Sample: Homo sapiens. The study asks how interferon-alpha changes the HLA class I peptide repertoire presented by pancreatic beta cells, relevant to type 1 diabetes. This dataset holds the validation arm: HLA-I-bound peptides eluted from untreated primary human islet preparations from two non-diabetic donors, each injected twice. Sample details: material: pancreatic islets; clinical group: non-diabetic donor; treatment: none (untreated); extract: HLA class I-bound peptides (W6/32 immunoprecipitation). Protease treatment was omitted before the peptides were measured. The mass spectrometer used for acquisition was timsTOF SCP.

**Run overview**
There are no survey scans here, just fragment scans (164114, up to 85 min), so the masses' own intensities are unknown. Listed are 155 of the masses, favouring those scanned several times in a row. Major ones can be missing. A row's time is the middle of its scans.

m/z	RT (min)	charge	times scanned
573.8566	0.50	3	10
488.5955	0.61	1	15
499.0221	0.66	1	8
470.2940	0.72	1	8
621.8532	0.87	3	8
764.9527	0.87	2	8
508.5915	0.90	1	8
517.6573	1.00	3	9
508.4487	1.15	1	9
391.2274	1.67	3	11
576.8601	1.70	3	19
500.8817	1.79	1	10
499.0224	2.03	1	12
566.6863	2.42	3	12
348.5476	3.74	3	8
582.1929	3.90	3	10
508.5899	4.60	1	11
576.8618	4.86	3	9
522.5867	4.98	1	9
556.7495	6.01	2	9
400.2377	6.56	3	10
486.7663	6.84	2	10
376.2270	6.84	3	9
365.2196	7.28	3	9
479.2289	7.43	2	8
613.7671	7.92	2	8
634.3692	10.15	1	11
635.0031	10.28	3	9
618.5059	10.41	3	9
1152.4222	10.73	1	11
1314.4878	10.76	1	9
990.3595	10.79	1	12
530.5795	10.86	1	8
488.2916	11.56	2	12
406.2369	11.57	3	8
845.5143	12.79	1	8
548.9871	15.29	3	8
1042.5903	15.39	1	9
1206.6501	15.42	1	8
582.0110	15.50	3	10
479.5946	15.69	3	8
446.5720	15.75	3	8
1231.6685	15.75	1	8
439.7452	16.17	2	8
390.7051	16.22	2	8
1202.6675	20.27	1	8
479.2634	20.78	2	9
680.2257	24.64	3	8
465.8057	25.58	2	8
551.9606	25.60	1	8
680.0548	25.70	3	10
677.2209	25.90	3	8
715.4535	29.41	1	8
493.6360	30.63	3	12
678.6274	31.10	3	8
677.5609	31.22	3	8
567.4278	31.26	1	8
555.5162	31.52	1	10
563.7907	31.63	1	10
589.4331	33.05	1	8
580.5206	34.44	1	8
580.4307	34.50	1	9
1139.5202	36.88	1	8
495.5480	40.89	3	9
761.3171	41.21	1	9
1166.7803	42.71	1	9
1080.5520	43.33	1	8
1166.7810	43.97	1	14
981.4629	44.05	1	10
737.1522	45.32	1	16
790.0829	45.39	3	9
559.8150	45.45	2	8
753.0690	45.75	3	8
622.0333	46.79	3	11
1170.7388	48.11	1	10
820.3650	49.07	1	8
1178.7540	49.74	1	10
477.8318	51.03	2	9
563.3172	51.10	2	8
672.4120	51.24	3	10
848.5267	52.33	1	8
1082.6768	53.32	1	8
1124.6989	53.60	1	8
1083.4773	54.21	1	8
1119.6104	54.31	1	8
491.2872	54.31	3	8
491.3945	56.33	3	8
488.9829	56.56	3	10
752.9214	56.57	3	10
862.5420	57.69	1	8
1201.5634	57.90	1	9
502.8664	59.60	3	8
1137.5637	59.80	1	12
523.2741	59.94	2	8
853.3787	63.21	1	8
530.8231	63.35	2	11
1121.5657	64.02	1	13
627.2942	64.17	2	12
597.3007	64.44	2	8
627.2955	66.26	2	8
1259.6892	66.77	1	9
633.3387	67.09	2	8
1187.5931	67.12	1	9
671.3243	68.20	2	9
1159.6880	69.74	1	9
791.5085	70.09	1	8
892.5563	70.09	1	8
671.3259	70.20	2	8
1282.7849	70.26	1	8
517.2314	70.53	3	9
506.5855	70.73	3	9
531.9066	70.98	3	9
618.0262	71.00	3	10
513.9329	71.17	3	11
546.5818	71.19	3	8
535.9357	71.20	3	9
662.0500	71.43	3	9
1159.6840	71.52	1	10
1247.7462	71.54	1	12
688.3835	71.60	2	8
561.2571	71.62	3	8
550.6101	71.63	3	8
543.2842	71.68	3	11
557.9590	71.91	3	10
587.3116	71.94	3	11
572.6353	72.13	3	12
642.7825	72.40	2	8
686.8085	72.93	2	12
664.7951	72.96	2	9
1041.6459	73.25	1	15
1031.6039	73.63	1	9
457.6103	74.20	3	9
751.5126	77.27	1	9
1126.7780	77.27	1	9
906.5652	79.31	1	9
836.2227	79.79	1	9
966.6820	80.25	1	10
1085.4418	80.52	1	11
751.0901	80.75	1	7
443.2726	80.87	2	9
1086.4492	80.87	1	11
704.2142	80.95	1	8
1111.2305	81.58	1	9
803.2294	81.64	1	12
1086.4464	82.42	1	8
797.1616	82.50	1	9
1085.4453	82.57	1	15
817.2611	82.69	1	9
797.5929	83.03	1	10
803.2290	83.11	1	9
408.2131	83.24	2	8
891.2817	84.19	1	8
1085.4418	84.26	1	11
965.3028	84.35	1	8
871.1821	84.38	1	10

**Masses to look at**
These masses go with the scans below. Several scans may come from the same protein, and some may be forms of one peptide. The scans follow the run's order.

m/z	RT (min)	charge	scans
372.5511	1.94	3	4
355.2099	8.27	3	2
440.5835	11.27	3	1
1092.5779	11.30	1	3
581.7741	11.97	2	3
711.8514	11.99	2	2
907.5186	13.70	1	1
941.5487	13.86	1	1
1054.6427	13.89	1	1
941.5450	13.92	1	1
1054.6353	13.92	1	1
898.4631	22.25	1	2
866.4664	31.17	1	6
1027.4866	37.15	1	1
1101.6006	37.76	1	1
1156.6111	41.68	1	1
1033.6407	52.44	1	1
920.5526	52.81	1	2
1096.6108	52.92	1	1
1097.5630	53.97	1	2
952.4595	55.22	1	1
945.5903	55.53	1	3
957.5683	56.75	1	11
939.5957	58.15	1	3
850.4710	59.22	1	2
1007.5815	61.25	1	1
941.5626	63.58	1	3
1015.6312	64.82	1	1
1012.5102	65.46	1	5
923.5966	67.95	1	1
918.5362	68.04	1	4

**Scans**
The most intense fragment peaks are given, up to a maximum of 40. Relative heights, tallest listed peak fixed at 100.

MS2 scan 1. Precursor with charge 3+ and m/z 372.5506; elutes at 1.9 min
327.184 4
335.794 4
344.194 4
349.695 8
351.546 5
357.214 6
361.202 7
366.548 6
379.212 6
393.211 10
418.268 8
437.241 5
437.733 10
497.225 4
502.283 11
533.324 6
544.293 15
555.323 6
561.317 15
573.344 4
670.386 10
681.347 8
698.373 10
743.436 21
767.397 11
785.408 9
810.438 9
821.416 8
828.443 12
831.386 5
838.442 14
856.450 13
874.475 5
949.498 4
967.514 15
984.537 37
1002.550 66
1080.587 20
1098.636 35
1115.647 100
Assignment: KRFEHSAKL, probability 99%
Peak assignments: y4 (418.268), y5 +H (555.323), b4 (561.317), b5 +H (698.373), b5(2+) (349.695), b6 +S (785.408), b6(2+) (393.211), b7 +A (856.450), b8 +K (984.537), b4-17 (544.293), b5-17 (681.347), b6-18 (767.397), b7-18 (838.442), b8-17 (967.514), a4 (533.324), a5 (670.386), a7 (828.443), precursor-18(3+) (366.548), precursor (1115.647)

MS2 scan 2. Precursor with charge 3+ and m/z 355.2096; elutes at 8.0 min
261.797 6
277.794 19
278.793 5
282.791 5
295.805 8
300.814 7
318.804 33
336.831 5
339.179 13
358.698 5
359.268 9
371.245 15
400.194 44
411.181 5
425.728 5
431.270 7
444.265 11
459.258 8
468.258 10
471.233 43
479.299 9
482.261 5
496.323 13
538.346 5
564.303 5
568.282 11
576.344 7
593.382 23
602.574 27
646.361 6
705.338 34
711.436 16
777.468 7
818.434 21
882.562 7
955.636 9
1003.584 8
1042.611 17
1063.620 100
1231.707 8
Assignment: RQDAPHLVK, probability 99%
Peak assignments: y3 +LVK (359.268), y4 +H (496.323), y5 +P (593.382), b3 +RQD (400.194), b4 +A (471.233), b5 +P (568.282), b6 +H (705.338), b7 +L (818.434), b8(2+) +V (459.258), y4-17 (479.299), y5-17 (576.344)

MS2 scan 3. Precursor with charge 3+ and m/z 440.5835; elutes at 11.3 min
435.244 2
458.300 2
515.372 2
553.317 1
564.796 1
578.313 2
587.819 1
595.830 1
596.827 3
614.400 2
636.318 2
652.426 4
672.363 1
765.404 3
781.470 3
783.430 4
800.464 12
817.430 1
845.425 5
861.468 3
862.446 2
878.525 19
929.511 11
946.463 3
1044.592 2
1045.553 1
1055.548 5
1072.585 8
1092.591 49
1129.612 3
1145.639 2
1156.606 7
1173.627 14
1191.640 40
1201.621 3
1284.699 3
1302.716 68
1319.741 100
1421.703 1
Assignment: KVYEGERPLTK, probability 99%
Peak assignments: y4 (458.300), y5 +R (614.400), y7 +GE (800.464), y8 +E (929.511), y10 +VY (1191.640), b7 (862.446), b9 +PL (1072.585), b10 +T (1173.627), y7-17 (783.430), y10-17(2+) (587.819), b7-17 (845.425), b9-17 (1055.548), b10-17 (1156.606), b10-18(2+) (578.313), a9 (1044.592), a10 (1145.639), precursor (1319.741)

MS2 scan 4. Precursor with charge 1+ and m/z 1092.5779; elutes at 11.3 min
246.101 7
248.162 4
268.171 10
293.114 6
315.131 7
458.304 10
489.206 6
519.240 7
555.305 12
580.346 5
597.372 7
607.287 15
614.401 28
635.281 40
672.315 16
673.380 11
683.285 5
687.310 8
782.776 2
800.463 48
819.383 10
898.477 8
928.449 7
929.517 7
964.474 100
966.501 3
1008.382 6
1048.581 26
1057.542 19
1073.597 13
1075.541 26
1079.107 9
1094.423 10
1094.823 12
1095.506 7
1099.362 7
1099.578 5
Relative to scan 3, the neutral mass is about 227.16 Da lighter. Shared peaks include that scan's y4, y5, y7 and y8. Shifted by that mass: scan 3's b7 to 635.281 (b5 here).
Assignment: YEGERPLTK, probability 99%
Peak assignments: y2 +TK (248.162), y4 +PL (458.304), y5 +R (614.401), y7 +GE (800.463), y8 +E (929.517), b2 +YE (293.114), b5 +GER (635.281), y5-17 (597.372), b8-18 (928.449), a5 (607.287), precursor-17 (1075.541)

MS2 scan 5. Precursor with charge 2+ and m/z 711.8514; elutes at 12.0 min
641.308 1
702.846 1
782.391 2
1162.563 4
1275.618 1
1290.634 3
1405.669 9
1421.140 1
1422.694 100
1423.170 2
Assignment: FLGEGHHRVQEN, probability 90%
Peak assignments: y6 (782.391), y11 (1275.618), b6 (641.308), b11 (1290.634), precursor-18(2+) (702.846), precursor (1422.694)

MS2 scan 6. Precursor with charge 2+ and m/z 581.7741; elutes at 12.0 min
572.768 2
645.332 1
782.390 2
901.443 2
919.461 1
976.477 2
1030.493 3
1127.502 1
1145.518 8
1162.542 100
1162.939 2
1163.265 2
Assignment: GEGHHRVQEN, probability 90%
Peak assignments: y5 (645.332), y6 +H (782.390), y7 +H (919.461), y8 +G (976.477), b8 (901.443), b9 +E (1030.493), precursor-18(2+) (572.768), precursor (1162.542)

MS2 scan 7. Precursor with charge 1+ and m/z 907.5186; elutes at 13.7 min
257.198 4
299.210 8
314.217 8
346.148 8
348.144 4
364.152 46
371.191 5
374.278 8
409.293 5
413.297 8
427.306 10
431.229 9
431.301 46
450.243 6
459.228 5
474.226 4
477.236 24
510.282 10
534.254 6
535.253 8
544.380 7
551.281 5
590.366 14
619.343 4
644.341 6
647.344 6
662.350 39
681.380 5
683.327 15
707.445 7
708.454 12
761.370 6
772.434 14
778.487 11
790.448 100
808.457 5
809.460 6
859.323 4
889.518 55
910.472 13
Assignment: EAYLGKKV, probability 90%
Peak assignments: y3 +KKV (374.278), y4 +G (431.301), y5 +L (544.380), y6 +Y (707.445), y7 +A (778.487), b3 +EAY (364.152), b4 +L (477.236), b5 +G (534.254), b6 +K (662.350), b7 +K (790.448), b4-18 (459.228), b6-18 (644.341), b7-18 (772.434), precursor-18 (889.518), internal KK (257.198), internal LGK (299.210), internal GKK (314.217), internal LGKK (427.306)

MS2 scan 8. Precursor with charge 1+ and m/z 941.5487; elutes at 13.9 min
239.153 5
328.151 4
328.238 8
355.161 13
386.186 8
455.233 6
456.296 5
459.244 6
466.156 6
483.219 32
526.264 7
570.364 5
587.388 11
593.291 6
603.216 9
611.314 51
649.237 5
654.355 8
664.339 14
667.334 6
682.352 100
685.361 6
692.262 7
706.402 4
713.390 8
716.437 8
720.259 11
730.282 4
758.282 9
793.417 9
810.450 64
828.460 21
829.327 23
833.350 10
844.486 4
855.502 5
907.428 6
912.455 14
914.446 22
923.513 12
Assignment: PQEQKAKI, probability 99%
Peak assignments: y5 (587.388), y6 +E (716.437), y7 +Q (844.486), b3 +PQE (355.161), b4 +Q (483.219), b5 +K (611.314), b6 +A (682.352), b7 +K (810.450), y5-17 (570.364), b6-18 (664.339), b7-17 (793.417), a6 (654.355), internal KAK (328.238), internal QKAK (456.296)

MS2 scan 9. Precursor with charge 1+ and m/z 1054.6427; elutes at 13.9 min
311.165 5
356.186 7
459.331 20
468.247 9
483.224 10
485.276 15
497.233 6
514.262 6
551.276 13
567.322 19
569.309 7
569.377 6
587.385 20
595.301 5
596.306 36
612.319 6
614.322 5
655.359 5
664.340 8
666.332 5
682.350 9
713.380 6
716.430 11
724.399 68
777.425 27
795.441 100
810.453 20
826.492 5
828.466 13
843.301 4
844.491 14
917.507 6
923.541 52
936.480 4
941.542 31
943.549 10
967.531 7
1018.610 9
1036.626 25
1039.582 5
Compared with scan 8, this peptide measures about 113.09 Da heavier. Recurring here: scan 8's y5, y6 and y7. Shifted by that mass: scan 8's b3 to 468.247 (b4 here), b4 to 596.306 (b5 here), b5 to 724.399 (b6 here), b6 to 795.441 (b7 here), b7 to 923.541 (b8 here).
Assignment: LPQEQKAKI, probability 99%
Peak assignments: y4 (459.331), y5 +Q (587.385), y6 +E (716.430), y7 +Q (844.491), y8 +P (941.542), b4 (468.247), b5 +Q (596.306), b6 +K (724.399), b7 +A (795.441), b8 +K (923.541), y7-18 (826.492), b7-18 (777.425), precursor-18 (1036.626), internal PQEQ (483.224), internal QEQK (514.262), internal PQEQKA (682.350)

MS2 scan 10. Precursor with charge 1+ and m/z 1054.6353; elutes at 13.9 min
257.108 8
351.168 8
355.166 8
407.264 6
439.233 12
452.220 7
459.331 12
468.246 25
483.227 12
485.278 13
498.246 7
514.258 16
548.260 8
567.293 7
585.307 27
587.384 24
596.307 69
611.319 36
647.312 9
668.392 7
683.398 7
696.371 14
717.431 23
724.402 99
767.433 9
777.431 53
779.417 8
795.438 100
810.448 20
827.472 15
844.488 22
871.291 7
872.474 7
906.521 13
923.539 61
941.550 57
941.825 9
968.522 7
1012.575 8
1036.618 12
The same precursor as scan 9 and at about the same time. Recurring here: that scan's b5, b6, b7, b8, y4, y5, y7 and y8.
Assignment: LPQEQKAKI, probability 99%
Peak assignments: y4 (459.331), y5 +Q (587.384), y7 +QE (844.488), y8 +P (941.550), b4 (468.246), b5 +Q (596.307), b6 +K (724.402), b7 +A (795.438), b8 +K (923.539), y7-17 (827.472), b7-18 (777.431), b8-17 (906.521), precursor-18 (1036.618), internal PQE (355.166), internal PQEQ (483.227), internal QEQK (514.258), internal PQEQK (611.319)

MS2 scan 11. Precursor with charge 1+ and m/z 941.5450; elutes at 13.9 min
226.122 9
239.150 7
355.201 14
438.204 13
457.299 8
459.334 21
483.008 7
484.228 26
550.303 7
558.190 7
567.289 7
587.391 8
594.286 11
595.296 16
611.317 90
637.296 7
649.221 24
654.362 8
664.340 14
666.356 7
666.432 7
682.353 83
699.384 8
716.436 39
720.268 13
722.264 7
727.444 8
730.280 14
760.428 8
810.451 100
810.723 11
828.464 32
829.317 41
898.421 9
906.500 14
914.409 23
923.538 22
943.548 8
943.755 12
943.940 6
Same precursor as scan 8 and at about the same time. Recurring here: that scan's b5, b6, b7, y5 and y6.
Assignment: PQEQKAKI, probability 99%
Peak assignments: y4 (459.334), y5 +Q (587.391), y6 +E (716.436), b2 +PQ (226.122), b5 +EQK (611.317), b6 +A (682.353), b7 +K (810.451), b5-17 (594.286), b6-18 (664.340), a6 (654.362), precursor-18 (923.538)

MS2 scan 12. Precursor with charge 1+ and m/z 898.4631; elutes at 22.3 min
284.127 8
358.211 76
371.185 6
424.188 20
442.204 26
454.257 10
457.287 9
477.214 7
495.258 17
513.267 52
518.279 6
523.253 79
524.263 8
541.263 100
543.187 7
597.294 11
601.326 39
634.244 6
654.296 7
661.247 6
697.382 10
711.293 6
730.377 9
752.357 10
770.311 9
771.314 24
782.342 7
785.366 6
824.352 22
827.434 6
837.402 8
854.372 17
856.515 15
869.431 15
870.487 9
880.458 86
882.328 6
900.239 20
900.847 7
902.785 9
Assignment: APEGSVPNK, probability 99%
Peak assignments: y3 +PNK (358.211), y4 +V (457.287), y6 +GS (601.326), y7 +E (730.377), y8 +P (827.434), b5 (442.204), b6 +V (541.263), b8 +PN (752.357), b5-18 (424.188), b6-18 (523.253), a6 (513.267), precursor-18 (880.458), internal PEG (284.127), b6-18 iso1 (524.263)

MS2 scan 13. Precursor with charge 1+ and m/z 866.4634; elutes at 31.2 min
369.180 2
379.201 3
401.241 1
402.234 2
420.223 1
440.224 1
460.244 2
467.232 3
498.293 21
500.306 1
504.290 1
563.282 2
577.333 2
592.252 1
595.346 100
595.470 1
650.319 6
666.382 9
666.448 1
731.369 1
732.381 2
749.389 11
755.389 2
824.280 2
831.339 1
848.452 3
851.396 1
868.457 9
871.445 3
Assignment: AEAPPPSVV, probability 99%
Peak assignments: y4 (401.241), y5 +P (498.293), y6 +P (595.346), y7 +A (666.382), b4 (369.180), b6 +PP (563.282), b7 +S (650.319), b8 +V (749.389), y6-18 (577.333), b8-18 (731.369), precursor-18 (848.452), internal PPPS (379.201)

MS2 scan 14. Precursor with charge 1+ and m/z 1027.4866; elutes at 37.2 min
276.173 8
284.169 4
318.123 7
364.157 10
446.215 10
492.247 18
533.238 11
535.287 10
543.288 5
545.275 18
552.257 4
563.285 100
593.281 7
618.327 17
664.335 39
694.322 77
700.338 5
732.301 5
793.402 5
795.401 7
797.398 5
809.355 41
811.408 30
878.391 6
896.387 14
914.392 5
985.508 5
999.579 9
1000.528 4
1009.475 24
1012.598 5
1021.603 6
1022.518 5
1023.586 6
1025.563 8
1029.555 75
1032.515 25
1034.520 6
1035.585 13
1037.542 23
Assignment: SEFKAMDSI, probability 99%
Peak assignments: y6 (664.335), y7 +F (811.408), b3 +SEF (364.157), b4 +K (492.247), b5 +A (563.285), b6 +M (694.322), b7 +D (809.355), b8 +S (896.387), y7-18 (793.402), b5-18 (545.275), a5 (535.287), precursor-18 (1009.475), internal FK (276.173), internal KAMD (446.215)

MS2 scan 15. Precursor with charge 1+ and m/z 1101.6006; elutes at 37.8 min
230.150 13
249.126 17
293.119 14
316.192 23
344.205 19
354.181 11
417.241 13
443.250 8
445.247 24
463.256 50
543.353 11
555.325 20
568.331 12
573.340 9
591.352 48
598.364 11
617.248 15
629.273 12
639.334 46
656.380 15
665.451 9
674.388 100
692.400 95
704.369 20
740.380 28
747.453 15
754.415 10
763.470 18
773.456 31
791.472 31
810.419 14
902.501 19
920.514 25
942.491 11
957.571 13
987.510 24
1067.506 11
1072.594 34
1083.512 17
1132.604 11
Assignment: FTITKTVEY, probability 99%
Peak assignments: y5 (639.334), y6 +T (740.380), b2 +FT (249.126), b4 +IT (463.256), b5 +K (591.352), b6 +T (692.400), b7 +V (791.472), b8 +E (920.514), y2-18 (293.119), b4-18 (445.247), b5-18 (573.340), b6-18 (674.388), b7-18 (773.456), b8-18 (902.501), a7 (763.470), internal TK (230.150), internal TIT (316.192)

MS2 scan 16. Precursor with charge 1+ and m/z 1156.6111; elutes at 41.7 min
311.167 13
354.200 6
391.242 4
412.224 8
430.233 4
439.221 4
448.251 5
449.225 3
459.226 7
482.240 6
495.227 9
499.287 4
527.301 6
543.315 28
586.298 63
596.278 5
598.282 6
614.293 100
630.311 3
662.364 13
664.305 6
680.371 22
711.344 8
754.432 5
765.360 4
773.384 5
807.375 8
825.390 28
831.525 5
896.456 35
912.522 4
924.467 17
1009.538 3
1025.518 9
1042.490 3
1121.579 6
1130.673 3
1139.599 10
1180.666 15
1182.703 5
Assignment: FLSEHPNVTL, probability 99%
Peak assignments: y5 (543.315), y6 +H (680.371), y8 +SE (896.456), y9 +L (1009.538), b5 (614.293), b6 +P (711.344), b7 +N (825.390), b8 +V (924.467), b9 +T (1025.518), y6-18 (662.364), b5-18 (596.278), b7-18 (807.375), a5 (586.298), precursor-17 (1139.599), internal PNV (311.167), internal PNVT (412.224)

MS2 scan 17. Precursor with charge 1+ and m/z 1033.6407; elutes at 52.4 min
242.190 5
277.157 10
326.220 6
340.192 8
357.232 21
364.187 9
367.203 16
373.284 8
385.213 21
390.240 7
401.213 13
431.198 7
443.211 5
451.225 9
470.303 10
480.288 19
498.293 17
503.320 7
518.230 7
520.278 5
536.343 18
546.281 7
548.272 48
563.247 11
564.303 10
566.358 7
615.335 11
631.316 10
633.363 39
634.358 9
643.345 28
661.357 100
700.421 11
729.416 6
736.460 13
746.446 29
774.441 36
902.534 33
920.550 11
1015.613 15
Assignment: LPSSLYLKI, probability 99%
Peak assignments: y3 +LKI (373.284), y4 +Y (536.343), y6 +SL (736.460), y8 +PS (920.550), b4 (385.213), b5 +L (498.293), b6 +Y (661.357), b7 +L (774.441), b8 +K (902.534), y2-18 (242.190), b4-18 (367.203), b5-18 (480.288), b6-18 (643.345), a5 (470.303), a6 (633.363), a7 (746.446), precursor-18 (1015.613), internal LY (277.157), internal SLY (364.187), internal LYL (390.240), internal SSLY (451.225), internal PSSLY (548.272), a6 iso1 (634.358)

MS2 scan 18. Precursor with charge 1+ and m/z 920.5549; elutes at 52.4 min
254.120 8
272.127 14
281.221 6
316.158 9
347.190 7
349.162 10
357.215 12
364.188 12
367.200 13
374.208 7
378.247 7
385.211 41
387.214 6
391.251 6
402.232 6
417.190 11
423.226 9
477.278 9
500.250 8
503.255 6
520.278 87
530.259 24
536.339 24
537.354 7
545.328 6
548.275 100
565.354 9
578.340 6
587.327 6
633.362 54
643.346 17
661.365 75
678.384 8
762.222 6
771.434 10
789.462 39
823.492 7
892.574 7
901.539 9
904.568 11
Against scan 17, the neutral mass is about 113.09 Da lighter. Recurring here: scan 17's y4. Moved by the same mass: that scan's b4 to 272.127 (b3 here), b5 to 385.211 (b4 here), b6 to 548.275 (b5 here), b7 to 661.365 (b6 here), b8 to 789.462 (b7 here).
Assignment: PSSLYLKI, probability 99%
Peak assignments: y4 (536.339), y7 +SSL (823.492), b3 +PSS (272.127), b4 +L (385.211), b5 +Y (548.275), b6 +L (661.365), b7 +K (789.462), b4-18 (367.200), b5-18 (530.259), b6-18 (643.346), b7-18 (771.434), a4 (357.215), a5 (520.278), a6 (633.362), internal SLY (364.188), internal SLYL (477.278)

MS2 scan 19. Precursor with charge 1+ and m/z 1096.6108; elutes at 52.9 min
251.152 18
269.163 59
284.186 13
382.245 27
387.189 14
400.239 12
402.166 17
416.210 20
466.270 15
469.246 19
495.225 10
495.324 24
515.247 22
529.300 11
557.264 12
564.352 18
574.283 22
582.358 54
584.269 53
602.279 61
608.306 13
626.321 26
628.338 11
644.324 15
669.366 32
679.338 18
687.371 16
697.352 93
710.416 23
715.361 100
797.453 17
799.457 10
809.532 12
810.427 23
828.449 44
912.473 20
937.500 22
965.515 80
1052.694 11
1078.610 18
Assignment: ALDSGASLLHL, probability 99%
Peak assignments: y2 +HL (269.163), y3 +L (382.245), y4 +L (495.324), y5 +S (582.358), y7 +GA (710.416), y8 +S (797.453), y9 +D (912.473), b4 (387.189), b6 +GA (515.247), b7 +S (602.279), b8 +L (715.361), b9 +L (828.449), b10 +H (965.515), y2-18 (251.152), y5-18 (564.352), b7-18 (584.269), b8-18 (697.352), b9-18 (810.427), a7 (574.283), a8 (687.371), a10 (937.500), precursor-18 (1078.610)

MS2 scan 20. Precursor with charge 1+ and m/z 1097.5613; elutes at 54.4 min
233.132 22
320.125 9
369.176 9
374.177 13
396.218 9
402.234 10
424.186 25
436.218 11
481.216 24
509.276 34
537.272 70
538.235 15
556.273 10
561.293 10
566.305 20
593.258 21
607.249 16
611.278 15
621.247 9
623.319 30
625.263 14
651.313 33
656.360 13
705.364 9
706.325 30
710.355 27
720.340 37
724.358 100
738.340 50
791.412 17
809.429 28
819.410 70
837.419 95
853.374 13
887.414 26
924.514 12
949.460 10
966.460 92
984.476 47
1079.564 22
Assignment: LPYYGGSVEI, probability 99%
Peak assignments: y6 (561.293), y7 +Y (724.358), y8 +Y (887.414), y9 +P (984.476), b4 (537.272), b6 +GG (651.313), b7 +S (738.340), b8 +V (837.419), b9 +E (966.460), y7-18 (706.325), b7-18 (720.340), b8-18 (819.410), a4 (509.276), a6 (623.319), a7 (710.355), a8 (809.429), precursor-18 (1079.564), internal PYY (424.186), internal PYYG (481.216), internal PYYGG (538.235), internal PYYGGS (625.263)

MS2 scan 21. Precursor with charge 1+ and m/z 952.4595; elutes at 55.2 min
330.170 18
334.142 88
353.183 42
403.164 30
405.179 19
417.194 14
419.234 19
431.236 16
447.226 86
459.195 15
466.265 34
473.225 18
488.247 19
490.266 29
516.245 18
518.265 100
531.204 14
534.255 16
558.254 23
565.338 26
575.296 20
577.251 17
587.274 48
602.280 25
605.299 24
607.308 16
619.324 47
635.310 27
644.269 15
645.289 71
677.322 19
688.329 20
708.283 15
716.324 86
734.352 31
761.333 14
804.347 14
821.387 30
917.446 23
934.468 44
Assignment: DAFLASESL, probability 99%
Peak assignments: y6 (619.324), b3 +DAF (334.142), b4 +L (447.226), b5 +A (518.265), b6 +S (605.299), b7 +E (734.352), b8 +S (821.387), y3-18 (330.170), y4-18 (417.194), y5-18 (488.247), b7-18 (716.324), a4 (419.234), a5 (490.266), precursor-18 (934.468)

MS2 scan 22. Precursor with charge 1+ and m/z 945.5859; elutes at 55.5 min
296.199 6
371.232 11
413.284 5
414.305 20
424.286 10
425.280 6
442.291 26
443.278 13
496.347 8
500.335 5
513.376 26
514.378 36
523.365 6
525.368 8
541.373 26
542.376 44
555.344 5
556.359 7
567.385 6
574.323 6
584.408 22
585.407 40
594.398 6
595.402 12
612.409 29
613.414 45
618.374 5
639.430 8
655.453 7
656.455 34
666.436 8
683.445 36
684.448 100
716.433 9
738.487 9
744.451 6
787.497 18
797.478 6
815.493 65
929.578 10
Assignment: KLSLVAAML, probability 99%
Peak assignments: b4 (442.291), b5 +V (541.373), b6 +A (612.409), b7 +A (683.445), b4-18 (424.286), b4-17 (425.280), b5-18 (523.365), b6-18 (594.398), b6-17 (595.402), b7-17 (666.436), b8-17 (797.478), a4 (414.305), a5 (513.376), a6 (584.408), a7 (655.453), internal SLVA (371.232)

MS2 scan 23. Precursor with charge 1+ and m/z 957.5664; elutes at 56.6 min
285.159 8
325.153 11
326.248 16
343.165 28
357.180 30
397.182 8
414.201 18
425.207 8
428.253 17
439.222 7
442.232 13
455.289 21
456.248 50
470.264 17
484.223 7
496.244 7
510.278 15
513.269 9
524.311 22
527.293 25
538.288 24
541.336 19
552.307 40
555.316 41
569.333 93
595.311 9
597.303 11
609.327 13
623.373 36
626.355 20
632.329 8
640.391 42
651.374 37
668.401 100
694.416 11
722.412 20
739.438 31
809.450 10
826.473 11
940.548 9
Assignment: VLIENVASL, probability 99%
Peak assignments: y6 (632.329), b3 +VLI (326.248), b4 +E (455.289), b5 +N (569.333), b6 +V (668.401), b7 +A (739.438), b8 +S (826.473), b5-17 (552.307), b6-17 (651.374), b7-17 (722.412), b8-17 (809.450), a5 (541.336), precursor-17 (940.548), internal NVA (285.159), internal ENV-18 (325.153), internal ENV (343.165), internal IEN (357.180), internal ENVA (414.201), internal IENV (456.248), internal LIEN (470.264)

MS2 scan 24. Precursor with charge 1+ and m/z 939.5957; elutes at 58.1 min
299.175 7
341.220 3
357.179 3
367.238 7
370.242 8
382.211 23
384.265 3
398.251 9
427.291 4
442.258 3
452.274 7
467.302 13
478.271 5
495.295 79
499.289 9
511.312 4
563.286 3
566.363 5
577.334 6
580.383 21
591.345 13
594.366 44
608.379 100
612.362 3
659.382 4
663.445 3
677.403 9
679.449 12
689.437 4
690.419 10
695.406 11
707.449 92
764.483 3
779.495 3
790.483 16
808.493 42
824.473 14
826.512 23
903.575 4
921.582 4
Assignment: IPVGQIVTI, probability 99%
Peak assignments: y8 (826.512), b4 (367.238), b5 +Q (495.295), b6 +I (608.379), b7 +V (707.449), b8 +T (808.493), y4-18 (427.291), y6-18 (612.362), b5-17 (478.271), b6-17 (591.345), b7-18 (689.437), b7-17 (690.419), b8-18 (790.483), a5 (467.302), a6 (580.383), a7 (679.449), precursor-18 (921.582), internal GQI (299.175), internal QIV (341.220), internal PVGQ (382.211), internal PVGQIV (594.366)

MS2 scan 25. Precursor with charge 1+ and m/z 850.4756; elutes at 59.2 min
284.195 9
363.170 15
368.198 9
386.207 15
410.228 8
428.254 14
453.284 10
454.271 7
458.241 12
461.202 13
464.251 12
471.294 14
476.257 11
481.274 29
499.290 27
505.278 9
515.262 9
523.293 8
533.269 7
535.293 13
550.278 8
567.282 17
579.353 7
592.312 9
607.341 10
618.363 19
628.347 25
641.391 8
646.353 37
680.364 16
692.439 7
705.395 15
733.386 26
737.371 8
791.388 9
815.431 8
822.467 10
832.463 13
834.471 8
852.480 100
Assignment: GLIGSAFSV, probability 99%
Peak assignments: y6 (567.282), y7 +I (680.364), b3 +GLI (284.195), b5 +GS (428.254), b6 +A (499.290), b7 +F (646.353), b8 +S (733.386), b6-18 (481.274), b7-18 (628.347), a6 (471.294), a7 (618.363), a8 (705.395), precursor-18 (832.463), internal GSAF (363.170)

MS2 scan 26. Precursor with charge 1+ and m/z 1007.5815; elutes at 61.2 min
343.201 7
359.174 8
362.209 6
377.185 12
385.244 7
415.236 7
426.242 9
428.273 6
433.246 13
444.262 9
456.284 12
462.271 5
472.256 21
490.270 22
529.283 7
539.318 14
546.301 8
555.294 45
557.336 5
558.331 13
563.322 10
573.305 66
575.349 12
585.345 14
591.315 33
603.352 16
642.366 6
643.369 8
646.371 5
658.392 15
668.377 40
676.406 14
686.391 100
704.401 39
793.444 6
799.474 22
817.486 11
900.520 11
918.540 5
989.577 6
Assignment: TIFAGTLITA, probability 99%
Peak assignments: y6 (575.349), y7 +A (646.371), y8 +F (793.444), b3 +TIF (362.209), b4 +A (433.246), b5 +G (490.270), b6 +T (591.315), b7 +L (704.401), b8 +I (817.486), b9 +T (918.540), y6-18 (557.336), b5-18 (472.256), b6-18 (573.305), b7-18 (686.391), b8-18 (799.474), b9-18 (900.520), a5 (462.271), a6 (563.322), a7 (676.406), precursor-18 (989.577), internal AGTL (343.201), internal FAGT (377.185), internal GTLI (385.244)

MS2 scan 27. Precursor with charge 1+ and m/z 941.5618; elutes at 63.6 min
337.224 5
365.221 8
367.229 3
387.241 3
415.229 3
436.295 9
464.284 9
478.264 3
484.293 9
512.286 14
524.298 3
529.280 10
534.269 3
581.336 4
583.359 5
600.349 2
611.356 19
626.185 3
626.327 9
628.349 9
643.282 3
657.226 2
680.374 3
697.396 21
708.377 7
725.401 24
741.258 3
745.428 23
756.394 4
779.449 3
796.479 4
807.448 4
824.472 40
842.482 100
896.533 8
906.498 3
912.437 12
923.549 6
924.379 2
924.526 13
Assignment: VPPGLFNVV, probability 99%
Peak assignments: y4 (478.264), y7 +PGL (745.428), y8 +P (842.482), b5 (464.284), b6 +F (611.356), b7 +N (725.401), b8 +V (824.472), b7-17 (708.377), b8-17 (807.448), a5 (436.295), a6 (583.359), a7 (697.396), a8 (796.479), precursor-18 (923.549), precursor-17 (924.526), internal PPGL (365.221), internal PGLF (415.229), internal PPGLF (512.286), internal PGLFN (529.280), internal PPGLFN (626.327), internal PGLFNV (628.349)

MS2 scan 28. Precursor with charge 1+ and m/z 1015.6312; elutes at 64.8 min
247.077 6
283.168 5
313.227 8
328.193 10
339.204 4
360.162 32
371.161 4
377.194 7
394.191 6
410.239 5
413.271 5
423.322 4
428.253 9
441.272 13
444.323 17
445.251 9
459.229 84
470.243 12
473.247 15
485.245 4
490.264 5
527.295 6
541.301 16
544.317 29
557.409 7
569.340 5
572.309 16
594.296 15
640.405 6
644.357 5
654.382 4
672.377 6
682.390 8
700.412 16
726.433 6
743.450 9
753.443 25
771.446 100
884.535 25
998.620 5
Assignment: VLMDLKALL, probability 90%; SEKNLKALL, probability 10%
Another sequence also explains some of the peaks.
Peak assignments for the first candidate: y4 (444.323), y5 +L (557.409), b4 (459.229), b5 +L (572.309), b6 +K (700.412), b7 +A (771.446), b8 +L (884.535), b6-18 (682.390), b7-18 (753.443), a5 (544.317), a7 (743.450), precursor-17 (998.620), internal MD (247.077), internal LKA (313.227), internal LMD (360.162), internal DLKA (428.253), internal LMDL (473.247)

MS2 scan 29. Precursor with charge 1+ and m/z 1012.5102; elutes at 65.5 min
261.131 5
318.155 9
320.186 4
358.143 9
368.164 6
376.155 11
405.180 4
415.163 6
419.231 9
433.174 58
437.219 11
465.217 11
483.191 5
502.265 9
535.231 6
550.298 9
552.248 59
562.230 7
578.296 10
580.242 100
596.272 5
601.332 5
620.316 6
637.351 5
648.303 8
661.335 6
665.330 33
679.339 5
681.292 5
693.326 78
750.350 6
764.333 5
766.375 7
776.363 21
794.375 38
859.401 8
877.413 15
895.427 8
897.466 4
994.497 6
Assignment: DPYGFLTTV, probability 99%
Peak assignments: y3 +TTV (320.186), y6 +GFL (637.351), y8 +PY (897.466), b3 +DPY (376.155), b4 +G (433.174), b5 +F (580.242), b6 +L (693.326), b7 +T (794.375), b8 +T (895.427), b4-18 (415.163), b5-18 (562.230), b7-18 (776.363), b8-18 (877.413), a4 (405.180), a5 (552.248), a6 (665.330), a7 (766.375), precursor-18 (994.497), internal YGF (368.164), internal GFLT (419.231), internal PYGF (465.217), internal PYGFL (578.296), internal PYGFLT (679.339)

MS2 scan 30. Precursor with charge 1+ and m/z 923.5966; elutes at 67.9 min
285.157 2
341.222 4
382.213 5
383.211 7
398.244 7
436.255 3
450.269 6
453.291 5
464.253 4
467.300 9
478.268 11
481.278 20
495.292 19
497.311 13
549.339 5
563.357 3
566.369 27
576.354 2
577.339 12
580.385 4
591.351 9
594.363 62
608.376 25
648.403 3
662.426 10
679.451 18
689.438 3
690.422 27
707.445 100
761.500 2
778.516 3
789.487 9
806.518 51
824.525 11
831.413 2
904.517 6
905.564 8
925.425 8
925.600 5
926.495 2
Assignment: VPLGNLIVV, probability 98%
Peak assignments: y8 (824.525), b5 (481.278), b6 +L (594.363), b7 +I (707.445), b8 +V (806.518), b5-17 (464.253), b6-18 (576.354), b6-17 (577.339), b7-18 (689.438), b7-17 (690.422), b8-17 (789.487), a6 (566.369), a7 (679.451), a8 (778.516), internal LGN (285.157), internal NLI (341.222), internal PLGN (382.213), internal LGNL (398.244), internal PLGNL (495.292), internal PLGNLI (608.376)

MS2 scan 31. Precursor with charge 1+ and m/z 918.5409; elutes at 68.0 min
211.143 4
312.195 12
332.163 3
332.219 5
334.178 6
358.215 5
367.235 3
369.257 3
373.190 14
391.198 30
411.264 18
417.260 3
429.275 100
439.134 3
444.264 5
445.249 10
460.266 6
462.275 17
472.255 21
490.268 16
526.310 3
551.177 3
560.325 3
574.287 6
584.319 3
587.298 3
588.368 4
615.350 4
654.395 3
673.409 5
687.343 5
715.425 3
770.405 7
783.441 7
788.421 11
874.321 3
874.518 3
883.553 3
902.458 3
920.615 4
Assignment: SVFGVPLTV, probability 98%
Peak assignments: y3 +LTV (332.219), y4 +P (429.275), b3 +SVF (334.178), b4 +G (391.198), b5 +V (490.268), y4-18 (411.264), b4-18 (373.190), b5-18 (472.255), b8-18 (783.441), a5 (462.275), internal PL (211.143), internal PLT (312.195), internal GVPL (367.235)

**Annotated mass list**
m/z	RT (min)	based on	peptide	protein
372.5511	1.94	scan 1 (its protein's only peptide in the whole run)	KRFEHSAKL	USP22 (rests on one peptide)
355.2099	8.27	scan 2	RQDAPHLVK	RPS6KA3
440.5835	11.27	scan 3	KVYEGERPLTK	HSPA5
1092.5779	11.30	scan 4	YEGERPLTK	HSPA5
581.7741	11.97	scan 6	GEGHHRVQEN	CHGB
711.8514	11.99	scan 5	FLGEGHHRVQEN	CHGB
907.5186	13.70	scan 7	EAYLGKKV	HSPA5
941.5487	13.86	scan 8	PQEQKAKI	CTNNA1
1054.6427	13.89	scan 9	LPQEQKAKI	CTNNA1
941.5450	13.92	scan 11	PQEQKAKI	CTNNA1
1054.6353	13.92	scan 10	LPQEQKAKI	CTNNA1
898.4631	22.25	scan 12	APEGSVPNK	G3BP2
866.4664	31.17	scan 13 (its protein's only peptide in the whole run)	AEAPPPSVV	DDX17 (rests on one peptide)
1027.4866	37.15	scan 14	SEFKAMDSI	CTNNA1
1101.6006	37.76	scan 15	FTITKTVEY	RPS6KA3
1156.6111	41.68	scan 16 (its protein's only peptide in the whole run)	FLSEHPNVTL	APOBEC3B (rests on one peptide)
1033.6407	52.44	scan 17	LPSSLYLKI	SLC38A1
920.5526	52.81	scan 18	PSSLYLKI	SLC38A1
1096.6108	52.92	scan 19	ALDSGASLLHL	RIPK4
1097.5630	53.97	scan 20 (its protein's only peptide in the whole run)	LPYYGGSVEI	LMLN (rests on one peptide)
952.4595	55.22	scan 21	DAFLASESL	RPL10A
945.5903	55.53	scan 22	KLSLVAAML	HSPA5
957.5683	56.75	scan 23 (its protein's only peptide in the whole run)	VLIENVASL	GPX2 (rests on one peptide)
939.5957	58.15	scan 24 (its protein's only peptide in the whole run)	IPVGQIVTI	LTN1 (rests on one peptide)
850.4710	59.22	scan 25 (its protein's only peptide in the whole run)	GLIGSAFSV	MFSD10 (rests on one peptide)
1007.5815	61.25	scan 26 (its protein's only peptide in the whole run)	TIFAGTLITA	MT-ND2 (rests on one peptide)
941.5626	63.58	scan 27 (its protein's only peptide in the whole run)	VPPGLFNVV	ALDH9A1 (rests on one peptide)
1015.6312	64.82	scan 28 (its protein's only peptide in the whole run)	VLMDLKALL	DDX41 (rests on one peptide)
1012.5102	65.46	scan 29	DPYGFLTTV	SMIM15
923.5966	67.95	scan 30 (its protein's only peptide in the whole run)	VPLGNLIVV	FBXO7 (rests on one peptide)
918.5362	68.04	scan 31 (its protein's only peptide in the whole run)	SVFGVPLTV	DLC1 (rests on one peptide)

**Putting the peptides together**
- Scans 2 and 15: 2 peptides of Ribosomal protein S6 kinase alpha-3 (RPS6KA3, P51812). These scans cover residues 521-529 and 692-700 of its 740 residues.
- Scans 3, 4, 7 and 22: 4 peptides of Endoplasmic reticulum chaperone BiP (HSPA5, P11021). These scans cover residues 2-10, 158-165 and 464-474 of its 654 residues.
- Scans 5 and 6: 2 peptides of Secretogranin-1 (CHGB, P05060). These scans cover residues 440-451 of its 677 residues.
- Scans 8, 9, 10, 11 and 14: 3 peptides of Catenin alpha-1 (CTNNA1, P35221). These scans cover residues 676-684 and 898-906 of its 906 residues.
- Scans 17 and 18: 2 peptides of Sodium-coupled neutral amino acid symporter 1 (SLC38A1, Q9H2H9). These scans cover residues 433-441 of its 487 residues.